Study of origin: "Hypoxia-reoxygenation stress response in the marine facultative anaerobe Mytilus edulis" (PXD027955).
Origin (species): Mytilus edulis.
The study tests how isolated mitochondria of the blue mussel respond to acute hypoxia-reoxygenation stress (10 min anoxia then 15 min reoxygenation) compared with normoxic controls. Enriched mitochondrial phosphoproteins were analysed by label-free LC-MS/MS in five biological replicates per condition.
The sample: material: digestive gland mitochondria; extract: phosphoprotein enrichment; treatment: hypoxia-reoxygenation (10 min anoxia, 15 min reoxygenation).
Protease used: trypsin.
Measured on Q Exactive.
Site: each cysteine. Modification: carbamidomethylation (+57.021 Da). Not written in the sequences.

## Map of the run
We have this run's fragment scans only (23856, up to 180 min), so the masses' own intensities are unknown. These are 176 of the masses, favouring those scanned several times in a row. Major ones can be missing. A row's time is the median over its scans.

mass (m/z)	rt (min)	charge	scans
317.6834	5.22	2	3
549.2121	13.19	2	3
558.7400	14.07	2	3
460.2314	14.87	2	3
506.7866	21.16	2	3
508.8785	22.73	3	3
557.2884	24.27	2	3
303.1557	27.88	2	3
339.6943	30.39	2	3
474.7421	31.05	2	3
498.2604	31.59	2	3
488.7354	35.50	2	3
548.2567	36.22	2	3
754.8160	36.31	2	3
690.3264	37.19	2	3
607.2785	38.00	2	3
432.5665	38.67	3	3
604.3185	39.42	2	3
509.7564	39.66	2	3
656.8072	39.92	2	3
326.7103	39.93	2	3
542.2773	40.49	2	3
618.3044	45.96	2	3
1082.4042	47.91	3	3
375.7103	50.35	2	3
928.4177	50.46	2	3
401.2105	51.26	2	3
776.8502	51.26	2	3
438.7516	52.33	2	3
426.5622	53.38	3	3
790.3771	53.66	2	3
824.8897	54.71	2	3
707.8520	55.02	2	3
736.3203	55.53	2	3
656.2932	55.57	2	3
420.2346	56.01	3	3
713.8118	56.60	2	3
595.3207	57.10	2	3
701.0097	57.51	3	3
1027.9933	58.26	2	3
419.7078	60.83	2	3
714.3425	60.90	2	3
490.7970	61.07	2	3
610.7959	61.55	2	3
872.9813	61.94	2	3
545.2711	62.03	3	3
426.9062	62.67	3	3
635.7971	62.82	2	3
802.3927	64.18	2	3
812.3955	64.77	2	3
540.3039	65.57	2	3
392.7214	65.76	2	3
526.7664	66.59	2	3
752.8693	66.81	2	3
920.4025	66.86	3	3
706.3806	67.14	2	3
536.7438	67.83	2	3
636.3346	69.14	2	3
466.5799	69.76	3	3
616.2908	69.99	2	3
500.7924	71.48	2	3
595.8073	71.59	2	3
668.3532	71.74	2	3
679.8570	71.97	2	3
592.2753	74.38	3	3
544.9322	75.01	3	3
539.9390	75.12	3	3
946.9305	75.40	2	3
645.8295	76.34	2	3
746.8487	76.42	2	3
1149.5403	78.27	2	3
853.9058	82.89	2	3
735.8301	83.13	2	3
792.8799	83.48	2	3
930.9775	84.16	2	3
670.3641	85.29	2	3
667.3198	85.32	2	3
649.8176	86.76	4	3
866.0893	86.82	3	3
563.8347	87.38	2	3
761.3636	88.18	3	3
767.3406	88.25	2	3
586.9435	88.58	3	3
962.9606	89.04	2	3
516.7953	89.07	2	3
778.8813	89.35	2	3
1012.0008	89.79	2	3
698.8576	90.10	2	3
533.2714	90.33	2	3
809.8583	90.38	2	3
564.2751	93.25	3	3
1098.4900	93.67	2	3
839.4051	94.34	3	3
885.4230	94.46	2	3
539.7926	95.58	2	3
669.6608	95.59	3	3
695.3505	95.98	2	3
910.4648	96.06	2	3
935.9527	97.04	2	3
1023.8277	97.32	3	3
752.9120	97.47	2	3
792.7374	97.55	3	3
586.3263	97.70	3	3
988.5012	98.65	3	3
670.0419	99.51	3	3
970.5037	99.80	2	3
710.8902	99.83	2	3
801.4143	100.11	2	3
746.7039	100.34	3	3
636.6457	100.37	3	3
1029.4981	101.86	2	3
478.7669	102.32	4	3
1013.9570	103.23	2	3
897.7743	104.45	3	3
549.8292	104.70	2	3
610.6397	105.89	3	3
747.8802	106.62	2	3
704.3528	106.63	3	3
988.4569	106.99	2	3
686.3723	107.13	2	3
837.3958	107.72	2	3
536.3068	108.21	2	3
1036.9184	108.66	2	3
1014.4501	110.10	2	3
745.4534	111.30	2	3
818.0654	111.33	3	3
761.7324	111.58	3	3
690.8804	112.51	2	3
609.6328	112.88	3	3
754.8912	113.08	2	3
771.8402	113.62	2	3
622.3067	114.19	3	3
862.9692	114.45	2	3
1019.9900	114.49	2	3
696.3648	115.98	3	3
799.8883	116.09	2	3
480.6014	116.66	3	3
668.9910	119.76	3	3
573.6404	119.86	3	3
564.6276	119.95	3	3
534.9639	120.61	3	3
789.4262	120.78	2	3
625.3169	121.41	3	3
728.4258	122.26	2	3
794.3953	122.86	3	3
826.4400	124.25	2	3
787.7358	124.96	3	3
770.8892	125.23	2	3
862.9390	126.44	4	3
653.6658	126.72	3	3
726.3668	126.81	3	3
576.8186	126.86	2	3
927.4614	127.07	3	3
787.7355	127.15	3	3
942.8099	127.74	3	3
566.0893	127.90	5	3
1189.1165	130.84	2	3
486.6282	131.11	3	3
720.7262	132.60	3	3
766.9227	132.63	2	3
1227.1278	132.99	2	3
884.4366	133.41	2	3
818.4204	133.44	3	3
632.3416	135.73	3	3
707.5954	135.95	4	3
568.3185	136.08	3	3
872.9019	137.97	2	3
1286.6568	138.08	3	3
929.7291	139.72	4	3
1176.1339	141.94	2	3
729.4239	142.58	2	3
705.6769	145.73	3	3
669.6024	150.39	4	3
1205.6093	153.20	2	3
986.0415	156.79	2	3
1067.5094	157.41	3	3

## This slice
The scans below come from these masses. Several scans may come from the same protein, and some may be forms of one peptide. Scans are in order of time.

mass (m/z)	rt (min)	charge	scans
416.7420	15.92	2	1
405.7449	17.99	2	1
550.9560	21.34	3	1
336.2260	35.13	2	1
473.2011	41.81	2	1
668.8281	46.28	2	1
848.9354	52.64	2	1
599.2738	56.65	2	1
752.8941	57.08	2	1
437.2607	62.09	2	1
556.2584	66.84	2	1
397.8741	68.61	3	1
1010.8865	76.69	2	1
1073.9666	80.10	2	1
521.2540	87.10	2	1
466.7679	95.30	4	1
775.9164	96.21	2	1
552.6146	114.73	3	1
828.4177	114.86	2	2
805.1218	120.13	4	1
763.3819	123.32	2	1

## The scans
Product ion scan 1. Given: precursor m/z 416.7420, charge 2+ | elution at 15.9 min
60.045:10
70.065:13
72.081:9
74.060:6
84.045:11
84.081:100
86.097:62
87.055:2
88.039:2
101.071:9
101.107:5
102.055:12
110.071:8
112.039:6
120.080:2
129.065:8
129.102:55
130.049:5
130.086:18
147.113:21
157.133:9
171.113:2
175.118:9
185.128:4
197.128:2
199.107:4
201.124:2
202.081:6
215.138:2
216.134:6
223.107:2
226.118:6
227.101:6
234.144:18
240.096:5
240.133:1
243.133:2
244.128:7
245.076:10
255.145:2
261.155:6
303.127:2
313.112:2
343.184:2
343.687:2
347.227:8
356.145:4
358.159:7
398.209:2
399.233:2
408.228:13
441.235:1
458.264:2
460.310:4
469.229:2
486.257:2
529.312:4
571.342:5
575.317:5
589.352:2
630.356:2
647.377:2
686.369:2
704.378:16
Ions assigned: 147.113 [y1], 234.144 [y2], 347.227 [y3], 460.310 [y4], 589.352 [y5], 704.378 [y6], 244.128 [b2], 486.257 [b4], 686.369 [b6], 343.687 [b6++], 129.102 [y1-H2O], 130.086 [y1-NH3], 571.342 [y5-H2O], 226.118 [b2-H2O], 227.101 [b2-NH3], 356.145 [b3-NH3], 469.229 [b4-NH3], 101.107 [a1], 216.134 [a2], 408.228 [precursor-NH3++], 358.159 [internal DEI], 60.045 [Imm-S], 84.045 [Imm-E-H2O], 84.081 [Imm-K-NH3], 86.097 [Imm-L/I], 88.039 [Imm-D], 102.055 [Imm-E]
Suggested sequence: KDEILSK - 0.70; else KDEIISK - 0.30
These differ only by I and L, which have the same mass.

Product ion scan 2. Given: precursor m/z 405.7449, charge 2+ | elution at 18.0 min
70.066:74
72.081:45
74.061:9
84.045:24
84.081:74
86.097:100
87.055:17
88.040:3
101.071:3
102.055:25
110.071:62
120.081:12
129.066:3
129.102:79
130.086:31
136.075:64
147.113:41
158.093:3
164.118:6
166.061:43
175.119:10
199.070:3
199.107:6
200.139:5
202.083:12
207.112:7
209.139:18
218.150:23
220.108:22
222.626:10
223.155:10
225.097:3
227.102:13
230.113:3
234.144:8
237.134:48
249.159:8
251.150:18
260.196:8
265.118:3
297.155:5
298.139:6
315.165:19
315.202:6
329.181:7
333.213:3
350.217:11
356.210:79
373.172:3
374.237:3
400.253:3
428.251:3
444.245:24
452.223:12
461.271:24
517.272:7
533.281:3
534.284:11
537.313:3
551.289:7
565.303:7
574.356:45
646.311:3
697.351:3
Ions assigned: 147.113 [y1], 260.196 [y2], 374.237 [y3], 461.271 [y4], 574.356 [y5], 356.210 [y6++], 237.134 [b2], 350.217 [b3], 551.289 [b5], 129.102 [y1-H2O], 130.086 [y1-NH3], 444.245 [y4-NH3], 222.626 [y4-NH3++], 533.281 [b5-H2O], 209.139 [a2], 202.083 [internal SN], 223.155 [internal HL-CO], 251.150 [internal HL], 297.155 [internal LSN-H2O], 315.165 [internal LSN], 428.251 [internal LSNL], 452.223 [internal HLSN], 72.081 [Imm-V], 84.081 [Imm-K-NH3], 86.097 [Imm-L/I], 87.055 [Imm-N], 110.071 [Imm-H]
Suggested sequence: VHLSNLK - 0.99

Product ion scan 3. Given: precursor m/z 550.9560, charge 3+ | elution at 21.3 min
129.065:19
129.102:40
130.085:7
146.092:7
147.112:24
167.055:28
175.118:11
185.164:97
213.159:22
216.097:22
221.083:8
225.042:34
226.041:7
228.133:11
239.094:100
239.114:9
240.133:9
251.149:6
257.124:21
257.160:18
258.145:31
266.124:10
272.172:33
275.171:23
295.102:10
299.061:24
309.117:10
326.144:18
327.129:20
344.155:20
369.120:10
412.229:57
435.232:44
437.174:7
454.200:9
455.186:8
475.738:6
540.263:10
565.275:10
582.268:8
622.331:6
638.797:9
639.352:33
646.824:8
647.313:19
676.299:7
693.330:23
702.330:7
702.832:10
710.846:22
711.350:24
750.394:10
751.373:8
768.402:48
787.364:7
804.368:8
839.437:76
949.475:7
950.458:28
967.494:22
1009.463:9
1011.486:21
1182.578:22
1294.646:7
Ions assigned: 147.112 [y1], 275.171 [y2], 412.229 [y3], 639.352 [y5], 768.402 [y6], 839.437 [y7], 967.494 [y8], 1182.578 [y10], 213.159 [b2], 129.102 [y1-H2O], 130.085 [y1-NH3], 257.160 [y2-H2O], 258.145 [y2-NH3], 622.331 [y5-NH3], 750.394 [y6-H2O], 751.373 [y6-NH3], 949.475 [y8-H2O], 950.458 [y8-NH3], 475.738 [y8-NH3++], 646.824 [y11-H2O++], 647.313 [y11-NH3++], 710.846 [y12-H2O++], 185.164 [a2], 216.097 [internal QS], 228.133 [internal VQ], 251.149 [internal LH], 257.124 [internal QQ], 266.124 [internal HQ], 326.144 [internal QQS-H2O], 344.155 [internal QQS], 711.350 [y12-H2O++ iso1]
Suggested sequence: LVQQSQQAENLHQK - 0.99

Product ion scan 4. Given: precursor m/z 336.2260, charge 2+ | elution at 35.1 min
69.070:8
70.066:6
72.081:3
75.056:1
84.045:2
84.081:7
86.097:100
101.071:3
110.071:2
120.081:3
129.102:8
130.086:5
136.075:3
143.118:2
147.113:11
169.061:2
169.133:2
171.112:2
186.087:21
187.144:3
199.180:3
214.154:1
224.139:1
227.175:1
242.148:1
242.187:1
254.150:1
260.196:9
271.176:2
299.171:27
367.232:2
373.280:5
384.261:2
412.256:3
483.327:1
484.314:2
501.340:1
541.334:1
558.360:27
Ions assigned: 147.113 [y1], 260.196 [y2], 373.280 [y3], 501.340 [y5], 171.112 [b2], 242.148 [b3], 299.171 [b4], 412.256 [b5], 129.102 [y1-H2O], 130.086 [y1-NH3], 242.187 [y2-H2O], 484.314 [y5-NH3], 224.139 [b3-H2O], 143.118 [a2], 214.154 [a3], 271.176 [a4], 384.261 [a5], 199.180 [internal LI-CO], 227.175 [internal LI], 72.081 [Imm-V], 84.081 [Imm-K-NH3], 86.097 [Imm-L/I]
Suggested sequence: AVAGLIK - 0.65

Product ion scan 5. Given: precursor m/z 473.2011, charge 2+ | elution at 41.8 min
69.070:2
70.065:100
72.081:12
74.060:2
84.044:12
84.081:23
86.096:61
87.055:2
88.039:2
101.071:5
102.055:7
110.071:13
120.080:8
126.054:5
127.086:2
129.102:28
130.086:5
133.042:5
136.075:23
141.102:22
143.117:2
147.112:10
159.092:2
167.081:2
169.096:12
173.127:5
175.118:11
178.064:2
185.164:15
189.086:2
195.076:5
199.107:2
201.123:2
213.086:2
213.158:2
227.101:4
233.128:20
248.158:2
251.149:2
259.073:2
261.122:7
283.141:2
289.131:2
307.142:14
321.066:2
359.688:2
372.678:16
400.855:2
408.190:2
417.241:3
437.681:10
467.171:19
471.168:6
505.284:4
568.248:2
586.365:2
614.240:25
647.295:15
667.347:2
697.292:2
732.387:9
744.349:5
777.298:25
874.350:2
Ions assigned: 147.112 [y1], 307.142 [y2], 467.171 [y3], 614.240 [y4], 777.298 [y5], 874.350 [y6], 437.681 [y6++], 169.096 [b2], 129.102 [y1-H2O], 130.086 [y1-NH3], 289.131 [y2-H2O], 141.102 [a2], 233.128 [internal PY-CO], 261.122 [internal PY], 321.066 [internal CC], 408.190 [internal PYF], 471.168 [internal YFC], 70.065 [Imm-P], 84.081 [Imm-K-NH3], 120.080 [Imm-F], 133.042 [Imm-C(cam)], 136.075 [Imm-Y]
Suggested sequence: APYFCCK - 0.99

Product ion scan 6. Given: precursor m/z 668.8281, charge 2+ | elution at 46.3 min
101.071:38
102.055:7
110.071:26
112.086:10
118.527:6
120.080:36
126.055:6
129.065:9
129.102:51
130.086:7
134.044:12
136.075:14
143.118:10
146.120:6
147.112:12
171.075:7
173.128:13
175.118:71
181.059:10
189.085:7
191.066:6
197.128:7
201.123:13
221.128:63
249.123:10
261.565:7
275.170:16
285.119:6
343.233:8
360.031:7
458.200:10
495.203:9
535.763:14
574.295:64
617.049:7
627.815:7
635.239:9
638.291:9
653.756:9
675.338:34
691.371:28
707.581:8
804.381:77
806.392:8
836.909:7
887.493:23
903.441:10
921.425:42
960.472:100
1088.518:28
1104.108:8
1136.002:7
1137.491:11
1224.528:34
Ions assigned: 175.118 [y1], 574.295 [y5], 675.338 [y6], 804.381 [y7], 903.441 [y8], 960.472 [y9], 1088.518 [y10], 249.123 [b2], 535.763 [y10-H2O++], 221.128 [a2], 101.071 [Imm-Q], 102.055 [Imm-E], 112.086 [Imm-R-NH3], 120.080 [Imm-F]
Suggested sequence: TFQGVETPSQSR - 0.99

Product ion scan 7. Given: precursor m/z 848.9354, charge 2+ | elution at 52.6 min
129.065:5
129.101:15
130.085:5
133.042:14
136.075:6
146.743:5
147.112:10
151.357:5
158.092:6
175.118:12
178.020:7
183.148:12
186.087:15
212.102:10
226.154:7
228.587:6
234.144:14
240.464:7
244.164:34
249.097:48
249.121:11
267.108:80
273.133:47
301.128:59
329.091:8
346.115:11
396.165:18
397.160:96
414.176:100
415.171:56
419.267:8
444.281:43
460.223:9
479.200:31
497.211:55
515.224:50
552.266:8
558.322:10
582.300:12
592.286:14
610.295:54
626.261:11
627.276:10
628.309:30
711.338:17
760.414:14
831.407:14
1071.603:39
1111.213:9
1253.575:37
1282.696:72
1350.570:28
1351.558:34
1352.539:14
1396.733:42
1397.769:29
Ions assigned: 147.112 [y1], 234.144 [y2], 444.281 [y4], 558.322 [y5], 760.414 [y7], 1071.603 [y10], 1282.696 [y12], 1396.733 [y13], 301.128 [b2], 415.171 [b3], 626.261 [b5], 1253.575 [b11], 129.101 [y1-H2O], 130.085 [y1-NH3], 397.160 [b3-H2O], 460.223 [b8-H2O++], 273.133 [a2], 212.102 [internal NP], 136.075 [Imm-Y]
Suggested sequence: HYNPNPTLTTNPISK - 0.99

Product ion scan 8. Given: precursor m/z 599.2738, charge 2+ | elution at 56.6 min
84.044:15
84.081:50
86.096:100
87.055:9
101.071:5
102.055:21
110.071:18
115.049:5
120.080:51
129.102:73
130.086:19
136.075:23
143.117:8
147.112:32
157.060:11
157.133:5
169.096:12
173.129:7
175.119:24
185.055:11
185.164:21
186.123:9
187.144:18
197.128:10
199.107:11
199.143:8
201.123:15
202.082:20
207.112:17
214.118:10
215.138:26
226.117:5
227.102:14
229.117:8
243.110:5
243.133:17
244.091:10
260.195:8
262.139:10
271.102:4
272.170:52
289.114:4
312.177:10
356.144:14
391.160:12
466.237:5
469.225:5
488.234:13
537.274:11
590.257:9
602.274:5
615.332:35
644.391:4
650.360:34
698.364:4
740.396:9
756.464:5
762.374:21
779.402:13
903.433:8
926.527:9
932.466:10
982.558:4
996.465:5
Ions assigned: nothing assigned
Suggested sequence: no confident match

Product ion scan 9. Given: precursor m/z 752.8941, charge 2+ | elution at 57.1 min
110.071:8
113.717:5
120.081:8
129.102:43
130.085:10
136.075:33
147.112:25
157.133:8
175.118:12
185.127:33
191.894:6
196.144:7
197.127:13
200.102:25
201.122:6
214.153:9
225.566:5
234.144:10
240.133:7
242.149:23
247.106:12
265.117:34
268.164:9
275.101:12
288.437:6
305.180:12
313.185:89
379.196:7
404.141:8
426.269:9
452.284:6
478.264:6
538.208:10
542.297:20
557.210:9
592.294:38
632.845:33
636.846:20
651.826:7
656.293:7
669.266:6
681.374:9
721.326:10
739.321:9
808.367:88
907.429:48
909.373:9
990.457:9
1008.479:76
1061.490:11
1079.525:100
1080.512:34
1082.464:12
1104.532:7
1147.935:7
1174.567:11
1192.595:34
Ions assigned: 147.112 [y1], 234.144 [y2], 305.180 [y3], 592.294 [y6], 721.326 [y7], 808.367 [y8], 907.429 [y9], 1008.479 [y10], 1079.525 [y11], 1192.595 [y12], 185.127 [b2], 313.185 [b3], 426.269 [b4], 129.102 [y1-H2O], 130.085 [y1-NH3], 990.457 [y10-H2O], 1061.490 [y11-H2O], 651.826 [y13-H2O++], 157.133 [a2], 200.102 [internal AQ], 201.122 [internal TV], 214.153 [internal QL-CO], 242.149 [internal QL]
Suggested sequence: LAQLATVSEGTEASK - 0.99

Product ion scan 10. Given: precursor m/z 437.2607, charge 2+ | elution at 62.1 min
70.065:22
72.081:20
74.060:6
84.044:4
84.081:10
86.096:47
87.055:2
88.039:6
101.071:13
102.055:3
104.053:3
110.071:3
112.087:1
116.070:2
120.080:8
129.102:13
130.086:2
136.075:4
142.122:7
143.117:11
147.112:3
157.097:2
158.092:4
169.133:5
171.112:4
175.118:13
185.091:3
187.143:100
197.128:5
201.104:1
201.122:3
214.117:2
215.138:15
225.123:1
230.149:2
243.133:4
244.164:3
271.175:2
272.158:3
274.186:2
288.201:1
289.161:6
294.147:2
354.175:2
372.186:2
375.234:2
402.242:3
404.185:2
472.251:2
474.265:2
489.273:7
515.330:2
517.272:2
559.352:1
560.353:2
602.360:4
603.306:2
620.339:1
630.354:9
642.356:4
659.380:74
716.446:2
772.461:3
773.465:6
Ions assigned: 175.118 [y1], 288.201 [y2], 375.234 [y3], 489.273 [y4], 602.360 [y5], 659.380 [y6], 772.461 [y7], 215.138 [b2], 272.158 [b3], 158.092 [y1-NH3], 271.175 [y2-NH3], 472.251 [y4-NH3], 642.356 [y6-NH3], 197.128 [b2-H2O], 74.060 [a1], 187.143 [a2], 244.164 [a3], 143.117 [internal IG-CO], 171.112 [internal IG], 201.122 [internal SL], 372.186 [internal GLNS], 86.096 [Imm-L/I], 87.055 [Imm-N], 112.087 [Imm-R-NH3]
Suggested sequence: TIGLNSLR - 0.99

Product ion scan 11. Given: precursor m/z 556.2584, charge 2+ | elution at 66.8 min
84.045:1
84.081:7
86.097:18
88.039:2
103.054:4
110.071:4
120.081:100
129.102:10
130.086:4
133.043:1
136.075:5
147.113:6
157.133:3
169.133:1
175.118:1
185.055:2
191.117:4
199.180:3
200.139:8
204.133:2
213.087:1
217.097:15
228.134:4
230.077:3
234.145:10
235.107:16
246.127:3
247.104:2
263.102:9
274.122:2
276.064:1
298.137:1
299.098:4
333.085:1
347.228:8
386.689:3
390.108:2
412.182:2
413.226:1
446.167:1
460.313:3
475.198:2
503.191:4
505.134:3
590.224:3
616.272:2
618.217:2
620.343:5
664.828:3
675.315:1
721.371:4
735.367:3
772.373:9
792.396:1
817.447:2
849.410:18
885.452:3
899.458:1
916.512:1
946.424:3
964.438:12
Ions assigned: 147.113 [y1], 234.145 [y2], 347.228 [y3], 460.313 [y4], 620.343 [y5], 735.367 [y6], 792.396 [y7], 849.410 [y8], 964.438 [y9], 263.102 [b2], 129.102 [y1-H2O], 130.086 [y1-NH3], 946.424 [y9-H2O], 235.107 [a2], 230.077 [internal DGG], 246.127 [internal CI-CO], 274.122 [internal CI], 276.064 [internal DC], 333.085 [internal GDC], 390.108 [internal GGDC], 446.167 [internal GDCI], 84.081 [Imm-K-NH3], 86.097 [Imm-L/I], 88.039 [Imm-D], 120.081 [Imm-F], 133.043 [Imm-C(cam)]
Suggested sequence: FDGGDCILSK - 0.99

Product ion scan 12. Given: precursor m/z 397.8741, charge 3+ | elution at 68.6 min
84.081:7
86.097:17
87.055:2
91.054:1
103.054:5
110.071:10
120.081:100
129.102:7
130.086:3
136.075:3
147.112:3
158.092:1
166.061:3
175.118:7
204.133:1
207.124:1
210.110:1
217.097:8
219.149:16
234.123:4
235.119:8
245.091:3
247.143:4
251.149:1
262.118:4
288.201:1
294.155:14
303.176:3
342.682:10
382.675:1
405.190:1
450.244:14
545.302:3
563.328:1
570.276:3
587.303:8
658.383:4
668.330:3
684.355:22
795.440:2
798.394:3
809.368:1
Ions assigned: 175.118 [y1], 303.176 [y2], 450.244 [y3], 587.303 [y4], 294.155 [y4++], 684.355 [y5], 342.682 [y5++], 798.394 [y6], 247.143 [b2], 158.092 [y1-NH3], 570.276 [y4-NH3], 219.149 [a2], 207.124 [internal PH-CO], 234.123 [internal FN-CO], 235.119 [internal PH], 262.118 [internal FN], 87.055 [Imm-N], 110.071 [Imm-H], 120.081 [Imm-F]
Suggested sequence: FVFNPHFQR - 0.99

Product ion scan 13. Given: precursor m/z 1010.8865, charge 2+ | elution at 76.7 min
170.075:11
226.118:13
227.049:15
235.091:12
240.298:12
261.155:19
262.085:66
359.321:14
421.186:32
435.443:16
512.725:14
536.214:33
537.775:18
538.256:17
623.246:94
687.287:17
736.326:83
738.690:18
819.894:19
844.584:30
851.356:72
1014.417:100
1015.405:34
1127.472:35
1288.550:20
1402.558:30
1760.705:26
Ions assigned: 261.155 [y2], 421.186 [y3], 536.214 [y4], 623.246 [y5], 736.326 [y6], 851.356 [y7], 1014.417 [y8], 1402.558 [y11], 262.085 [b2]
Suggested sequence: TCNNEDCLYDLSDCNK - 0.99

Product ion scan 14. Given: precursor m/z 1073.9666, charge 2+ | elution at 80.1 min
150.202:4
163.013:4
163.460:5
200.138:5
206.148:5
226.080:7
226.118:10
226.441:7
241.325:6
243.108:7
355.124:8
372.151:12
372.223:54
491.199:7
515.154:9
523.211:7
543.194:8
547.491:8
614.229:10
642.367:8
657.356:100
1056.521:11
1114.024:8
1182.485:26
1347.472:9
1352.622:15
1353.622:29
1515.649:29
Ions assigned: 372.223 [y3], 657.356 [y6], 1352.622 [y12], 243.108 [b2], 372.151 [b3], 226.080 [b2-NH3], 355.124 [b3-NH3], 515.154 [b4-NH3], 614.229 [b5-NH3], 226.118 [internal PQ], 1353.622 [y12 iso1]
Suggested sequence: QNECVYGLCYSDPSTPQK via the M+1 peak - 0.90

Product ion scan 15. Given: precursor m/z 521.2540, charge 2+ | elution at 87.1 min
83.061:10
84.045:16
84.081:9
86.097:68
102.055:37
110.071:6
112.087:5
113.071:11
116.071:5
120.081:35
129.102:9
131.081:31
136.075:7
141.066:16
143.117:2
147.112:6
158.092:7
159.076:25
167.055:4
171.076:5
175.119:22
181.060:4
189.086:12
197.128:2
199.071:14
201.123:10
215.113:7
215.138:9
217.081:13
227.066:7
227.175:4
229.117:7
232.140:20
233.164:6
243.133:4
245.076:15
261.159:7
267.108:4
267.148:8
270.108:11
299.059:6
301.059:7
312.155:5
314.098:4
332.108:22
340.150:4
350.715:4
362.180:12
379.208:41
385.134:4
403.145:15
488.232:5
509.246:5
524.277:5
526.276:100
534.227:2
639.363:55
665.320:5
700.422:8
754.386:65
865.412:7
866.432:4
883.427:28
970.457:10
Ions assigned: 175.119 [y1], 232.140 [y2], 379.208 [y3], 526.276 [y4], 639.363 [y5], 754.386 [y6], 883.427 [y7], 970.457 [y8], 159.076 [b2], 403.145 [b4], 158.092 [y1-NH3], 215.113 [y2-NH3], 362.180 [y3-NH3], 509.246 [y4-NH3], 865.412 [y7-H2O], 141.066 [b2-H2O], 270.108 [b3-H2O], 385.134 [b4-H2O], 131.081 [a2], 189.086 [internal SE-CO], 199.071 [internal SE-H2O], 201.123 [internal DI-CO], 217.081 [internal SE], 227.066 [internal ED-H2O], 229.117 [internal DI], 233.164 [internal IF-CO], 245.076 [internal ED], 261.159 [internal IF], 314.098 [internal SED-H2O], 332.108 [internal SED], 84.045 [Imm-E-H2O], 86.097 [Imm-L/I], 102.055 [Imm-E], 112.087 [Imm-R-NH3], 120.081 [Imm-F]
Suggested sequence: ASEDIFFGR - 0.99

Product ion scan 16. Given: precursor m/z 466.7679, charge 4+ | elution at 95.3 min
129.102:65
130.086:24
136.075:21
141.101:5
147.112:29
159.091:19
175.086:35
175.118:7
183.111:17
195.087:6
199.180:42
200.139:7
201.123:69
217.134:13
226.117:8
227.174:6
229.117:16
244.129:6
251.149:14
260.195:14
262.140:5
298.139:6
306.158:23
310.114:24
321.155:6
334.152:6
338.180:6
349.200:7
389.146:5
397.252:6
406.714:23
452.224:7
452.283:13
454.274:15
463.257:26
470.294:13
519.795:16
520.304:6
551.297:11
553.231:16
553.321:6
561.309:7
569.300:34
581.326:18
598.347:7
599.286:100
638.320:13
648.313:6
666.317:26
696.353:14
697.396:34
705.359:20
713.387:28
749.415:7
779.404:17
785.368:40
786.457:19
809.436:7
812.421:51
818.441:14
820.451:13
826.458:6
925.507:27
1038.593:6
Ions assigned: 147.112 [y1], 260.195 [y2], 397.252 [y3], 454.274 [y4], 569.300 [y5], 697.396 [y6], 349.200 [y6++], 812.421 [y7], 406.714 [y7++], 925.507 [y8], 463.257 [y8++], 1038.593 [y9], 519.795 [y9++], 229.117 [b2], 470.294 [b4], 713.387 [b6], 826.458 [b7], 129.102 [y1-H2O], 130.086 [y1-NH3], 551.297 [y5-H2O], 452.283 [b4-H2O], 581.326 [b5-H2O], 696.353 [b6-NH3], 809.436 [b7-NH3], 201.123 [a2], 195.087 [internal GH], 199.180 [internal LL-CO], 227.174 [internal LL], 244.129 [internal DK], 251.149 [internal HI], 310.114 [internal DGH]
Suggested sequence: DLKLENLLLDKDGHIK - 0.99

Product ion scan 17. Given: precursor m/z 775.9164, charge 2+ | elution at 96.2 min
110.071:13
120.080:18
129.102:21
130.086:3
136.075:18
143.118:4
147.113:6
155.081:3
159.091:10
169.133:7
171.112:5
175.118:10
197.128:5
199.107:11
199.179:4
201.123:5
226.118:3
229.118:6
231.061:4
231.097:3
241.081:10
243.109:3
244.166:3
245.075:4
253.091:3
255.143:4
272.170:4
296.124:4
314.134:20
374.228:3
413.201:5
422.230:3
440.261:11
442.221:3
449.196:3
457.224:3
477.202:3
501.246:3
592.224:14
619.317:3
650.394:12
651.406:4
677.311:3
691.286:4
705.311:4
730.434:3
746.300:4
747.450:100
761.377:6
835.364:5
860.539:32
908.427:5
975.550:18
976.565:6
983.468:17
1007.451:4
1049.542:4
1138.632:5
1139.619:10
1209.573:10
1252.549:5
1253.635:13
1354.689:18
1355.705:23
Ions assigned: 175.118 [y1], 272.170 [y2], 440.261 [y4], 650.394 [y6], 747.450 [y7], 374.228 [y7++], 860.539 [y8], 975.550 [y9], 1138.632 [y10], 1253.635 [y11], 1354.689 [y12], 197.128 [b2], 413.201 [b4], 691.286 [b6], 255.143 [y2-NH3], 730.434 [y7-NH3], 169.133 [a2], 171.112 [internal PT-CO], 199.107 [internal PT], 201.123 [internal DL-CO], 229.118 [internal DL], 296.124 [internal PTD-H2O], 314.134 [internal PTD], 592.224 [internal PTDYD], 705.311 [internal PTDYDL], 136.075 [Imm-Y]
Suggested sequence: VPTDYDLPPLPAPR - 0.99

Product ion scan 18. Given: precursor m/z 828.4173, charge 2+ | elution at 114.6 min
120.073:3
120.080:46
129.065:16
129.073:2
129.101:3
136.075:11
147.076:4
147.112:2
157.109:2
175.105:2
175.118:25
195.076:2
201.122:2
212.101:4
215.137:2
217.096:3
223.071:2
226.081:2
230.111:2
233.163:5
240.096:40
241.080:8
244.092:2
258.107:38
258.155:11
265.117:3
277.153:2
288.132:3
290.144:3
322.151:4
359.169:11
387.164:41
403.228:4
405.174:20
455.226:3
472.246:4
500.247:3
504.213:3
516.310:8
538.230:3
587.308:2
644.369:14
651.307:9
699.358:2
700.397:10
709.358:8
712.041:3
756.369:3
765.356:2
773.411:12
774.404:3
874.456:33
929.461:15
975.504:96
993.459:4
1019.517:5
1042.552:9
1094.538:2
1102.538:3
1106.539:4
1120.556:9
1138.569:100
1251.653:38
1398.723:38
Ions assigned: 175.118 [y1], 290.144 [y2], 403.228 [y3], 516.310 [y4], 644.369 [y5], 773.411 [y6], 874.456 [y7], 975.504 [y8], 1138.569 [y9], 1251.653 [y10], 1398.723 [y11], 258.107 [b2], 405.174 [b3], 157.109 [y1-H2O], 1120.556 [y9-H2O], 240.096 [b2-H2O], 241.080 [b2-NH3], 387.164 [b3-H2O], 500.247 [b4-H2O], 230.111 [a2], 265.117 [internal YT], 277.153 [internal LY], 120.080 [Imm-F], 136.075 [Imm-Y]
Suggested sequence: EQFLYTTEQLLDR - 0.99

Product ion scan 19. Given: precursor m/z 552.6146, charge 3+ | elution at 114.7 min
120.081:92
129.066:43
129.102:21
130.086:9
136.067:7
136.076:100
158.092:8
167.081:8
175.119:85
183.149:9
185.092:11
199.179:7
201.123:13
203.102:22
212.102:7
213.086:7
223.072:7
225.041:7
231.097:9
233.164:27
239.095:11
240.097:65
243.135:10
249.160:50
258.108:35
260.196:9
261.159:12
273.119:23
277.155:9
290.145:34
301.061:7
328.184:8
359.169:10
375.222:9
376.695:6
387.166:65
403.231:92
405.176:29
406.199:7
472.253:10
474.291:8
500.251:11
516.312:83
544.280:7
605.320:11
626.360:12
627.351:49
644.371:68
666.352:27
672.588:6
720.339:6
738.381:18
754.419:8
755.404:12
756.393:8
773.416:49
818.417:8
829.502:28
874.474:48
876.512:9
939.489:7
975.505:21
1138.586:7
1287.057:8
The same neutral mass as scan 18, at another charge and at about the same time. Shared peaks include scan 18's y2, y3, y4, y5, y6, y7, y8 and y9.
Ions assigned: 175.119 [y1], 290.145 [y2], 403.231 [y3], 516.312 [y4], 644.371 [y5], 773.416 [y6], 874.474 [y7], 975.505 [y8], 1138.586 [y9], 258.108 [b2], 405.176 [b3], 158.092 [y1-NH3], 273.119 [y2-NH3], 626.360 [y5-H2O], 627.351 [y5-NH3], 755.404 [y6-H2O], 756.393 [y6-NH3], 240.097 [b2-H2O], 387.166 [b3-H2O], 500.251 [b4-H2O], 185.092 [internal TT-H2O], 203.102 [internal TT], 213.086 [internal TE-H2O], 231.097 [internal TE], 233.164 [internal FL-CO], 249.160 [internal LY-CO], 261.159 [internal FL], 277.155 [internal LY], 120.081 [Imm-F], 136.076 [Imm-Y]
Suggested sequence: EQFLYTTEQLLDR - 0.99

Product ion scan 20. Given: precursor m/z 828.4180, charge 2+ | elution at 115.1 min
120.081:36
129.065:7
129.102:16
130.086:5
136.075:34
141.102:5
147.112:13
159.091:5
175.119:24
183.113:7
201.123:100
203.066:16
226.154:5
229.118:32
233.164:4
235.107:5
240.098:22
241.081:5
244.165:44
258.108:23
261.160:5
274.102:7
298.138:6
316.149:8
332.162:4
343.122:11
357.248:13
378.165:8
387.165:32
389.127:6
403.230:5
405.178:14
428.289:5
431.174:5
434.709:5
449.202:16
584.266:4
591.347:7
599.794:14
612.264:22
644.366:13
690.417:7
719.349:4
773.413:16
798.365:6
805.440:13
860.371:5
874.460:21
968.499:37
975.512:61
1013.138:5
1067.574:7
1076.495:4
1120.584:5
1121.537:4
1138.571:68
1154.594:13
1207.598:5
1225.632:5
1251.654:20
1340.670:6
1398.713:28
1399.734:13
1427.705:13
Same neutral mass as scan 19, in a different charge state and at about the same time. Recurring here: that scan's b3, y1, y3, y5, y6, y7, y8 and y9.
Ions assigned: 175.119 [y1], 403.230 [y3], 644.366 [y5], 773.413 [y6], 874.460 [y7], 975.512 [y8], 1138.571 [y9], 1251.654 [y10], 1398.713 [y11], 258.108 [b2], 405.178 [b3], 1121.537 [y9-NH3], 240.098 [b2-H2O], 241.081 [b2-NH3], 387.165 [b3-H2O], 201.123 [internal LD-CO], 229.118 [internal LD], 233.164 [internal FL-CO], 261.160 [internal FL], 120.081 [Imm-F], 136.075 [Imm-Y]
Suggested sequence: EQFLYTTEQLLDR - 0.99

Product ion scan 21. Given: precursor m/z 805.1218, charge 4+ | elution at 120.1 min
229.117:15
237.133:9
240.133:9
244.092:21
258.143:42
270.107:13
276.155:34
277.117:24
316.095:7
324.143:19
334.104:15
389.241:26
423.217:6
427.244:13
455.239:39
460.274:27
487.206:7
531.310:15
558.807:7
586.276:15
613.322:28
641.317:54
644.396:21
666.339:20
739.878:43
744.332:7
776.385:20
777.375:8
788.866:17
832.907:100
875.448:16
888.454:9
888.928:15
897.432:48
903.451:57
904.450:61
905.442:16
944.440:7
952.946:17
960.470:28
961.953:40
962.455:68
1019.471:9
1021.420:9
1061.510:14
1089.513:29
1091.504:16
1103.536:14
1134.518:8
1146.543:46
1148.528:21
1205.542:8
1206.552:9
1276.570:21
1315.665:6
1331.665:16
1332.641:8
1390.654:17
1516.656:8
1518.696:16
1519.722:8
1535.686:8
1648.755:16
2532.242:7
Ions assigned: nothing assigned
Suggested sequence: no reliable match

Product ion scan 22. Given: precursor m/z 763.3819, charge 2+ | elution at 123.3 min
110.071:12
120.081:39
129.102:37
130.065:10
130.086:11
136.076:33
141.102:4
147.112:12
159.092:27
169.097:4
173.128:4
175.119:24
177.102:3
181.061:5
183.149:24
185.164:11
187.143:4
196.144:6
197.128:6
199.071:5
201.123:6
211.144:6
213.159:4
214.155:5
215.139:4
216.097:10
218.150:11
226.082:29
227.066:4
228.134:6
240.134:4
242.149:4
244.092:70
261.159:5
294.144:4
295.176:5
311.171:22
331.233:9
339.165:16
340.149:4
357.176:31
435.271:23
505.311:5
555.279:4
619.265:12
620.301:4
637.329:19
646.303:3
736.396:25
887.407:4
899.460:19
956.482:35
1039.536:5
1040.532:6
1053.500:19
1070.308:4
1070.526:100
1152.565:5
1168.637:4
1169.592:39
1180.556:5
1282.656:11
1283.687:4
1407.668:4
Ions assigned: 175.119 [y1], 435.271 [y3], 637.329 [y5], 736.396 [y6], 899.460 [y7], 956.482 [y8], 1070.526 [y9], 1169.592 [y10], 244.092 [b2], 357.176 [b3], 620.301 [y5-NH3], 1053.500 [y9-NH3], 1152.565 [y10-NH3], 226.082 [b2-H2O], 227.066 [b2-NH3], 339.165 [b3-H2O], 340.149 [b3-NH3], 216.097 [a2], 185.164 [internal LV-CO], 213.159 [internal LV], 228.134 [internal NL], 261.159 [internal FL], 120.081 [Imm-F], 136.076 [Imm-Y]
Suggested sequence: ENLVNGYVSDFLR - 0.99

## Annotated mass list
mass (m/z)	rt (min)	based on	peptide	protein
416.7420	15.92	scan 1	KDEILSK (I or L uncertain)	PTPRN (A0A8S3TLW6)
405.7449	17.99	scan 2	VHLSNLK	AFG3 (A0A8S3TA38)
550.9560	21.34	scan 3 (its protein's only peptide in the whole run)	LVQQSQQAENLHQK	NBR1 (A0A8S3T7U4) (rests on one peptide)
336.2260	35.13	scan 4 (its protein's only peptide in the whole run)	AVAGLIK (uncertain)	FGFR10P (A0A8S3QLH4), if the peptide is right (rests on one peptide)
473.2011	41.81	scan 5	APYFCCK	Tetraspanin (A0A8S3T9A2)
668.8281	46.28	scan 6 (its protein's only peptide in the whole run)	TFQGVETPSQSR	TPTE (A0A8S3TX76) (rests on one peptide)
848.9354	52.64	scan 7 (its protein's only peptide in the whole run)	HYNPNPTLTTNPISK	ABCC4 (A0A8S3TGK0) (rests on one peptide)
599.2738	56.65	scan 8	unassigned	-
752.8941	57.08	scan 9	LAQLATVSEGTEASK	PTPRN (A0A8S3TLW6)
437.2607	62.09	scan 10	TIGLNSLR	AQP4 (A0A8S3TG22)
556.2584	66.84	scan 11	FDGGDCILSK	NOTCH3 (A0A8S3U9R7)
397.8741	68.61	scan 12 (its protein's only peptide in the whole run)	FVFNPHFQR	XRCC5 (A0A8S3VFB8) (rests on one peptide)
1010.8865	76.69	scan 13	TCNNEDCLYDLSDCNK	NOTCH3 (A0A8S3U9R7)
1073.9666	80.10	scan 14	QNECVYGLCYSDPSTPQK via the M+1 peak	NOTCH3 (A0A8S3U9R7)
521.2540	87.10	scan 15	ASEDIFFGR	AFG3 (A0A8S3TA38)
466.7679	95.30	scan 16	DLKLENLLLDKDGHIK	non-specific serine/threonine protein kinase (A0A8S3S4F5)
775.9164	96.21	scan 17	VPTDYDLPPLPAPR	E3 ubiquitin-protein ligase CBL (A0A8S3QJ78)
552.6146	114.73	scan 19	EQFLYTTEQLLDR	AFG3 (A0A8S3TA38)
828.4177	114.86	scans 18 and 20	EQFLYTTEQLLDR	AFG3 (A0A8S3TA38)
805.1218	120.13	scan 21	unassigned	-
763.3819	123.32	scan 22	ENLVNGYVSDFLR	Tetraspanin (A0A8S3T9A2)

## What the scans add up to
- Scans 1 and 9: 2 peptides of PTPRN (MEDL_47293, A0A8S3TLW6). These scans cover residues 503-509 and 571-585 of its 933 residues.
- Scans 2, 15, 18, 19 and 20: 3 peptides of AFG3 (MEDL_41288, A0A8S3TA38). These scans cover residues 1735-1741, 1809-1821 and 1830-1838 of its 1880 residues.
- Scans 5 and 22: 2 peptides of Tetraspanin (MEDL_42970, A0A8S3T9A2). These scans cover residues 41-53 and 197-203 of its 250 residues.
- Scans 11, 13 and 14: 3 peptides of NOTCH3 (MEDL_51321, A0A8S3U9R7). These scans cover residues 238-255, 324-333 and 358-373 of its 978 residues.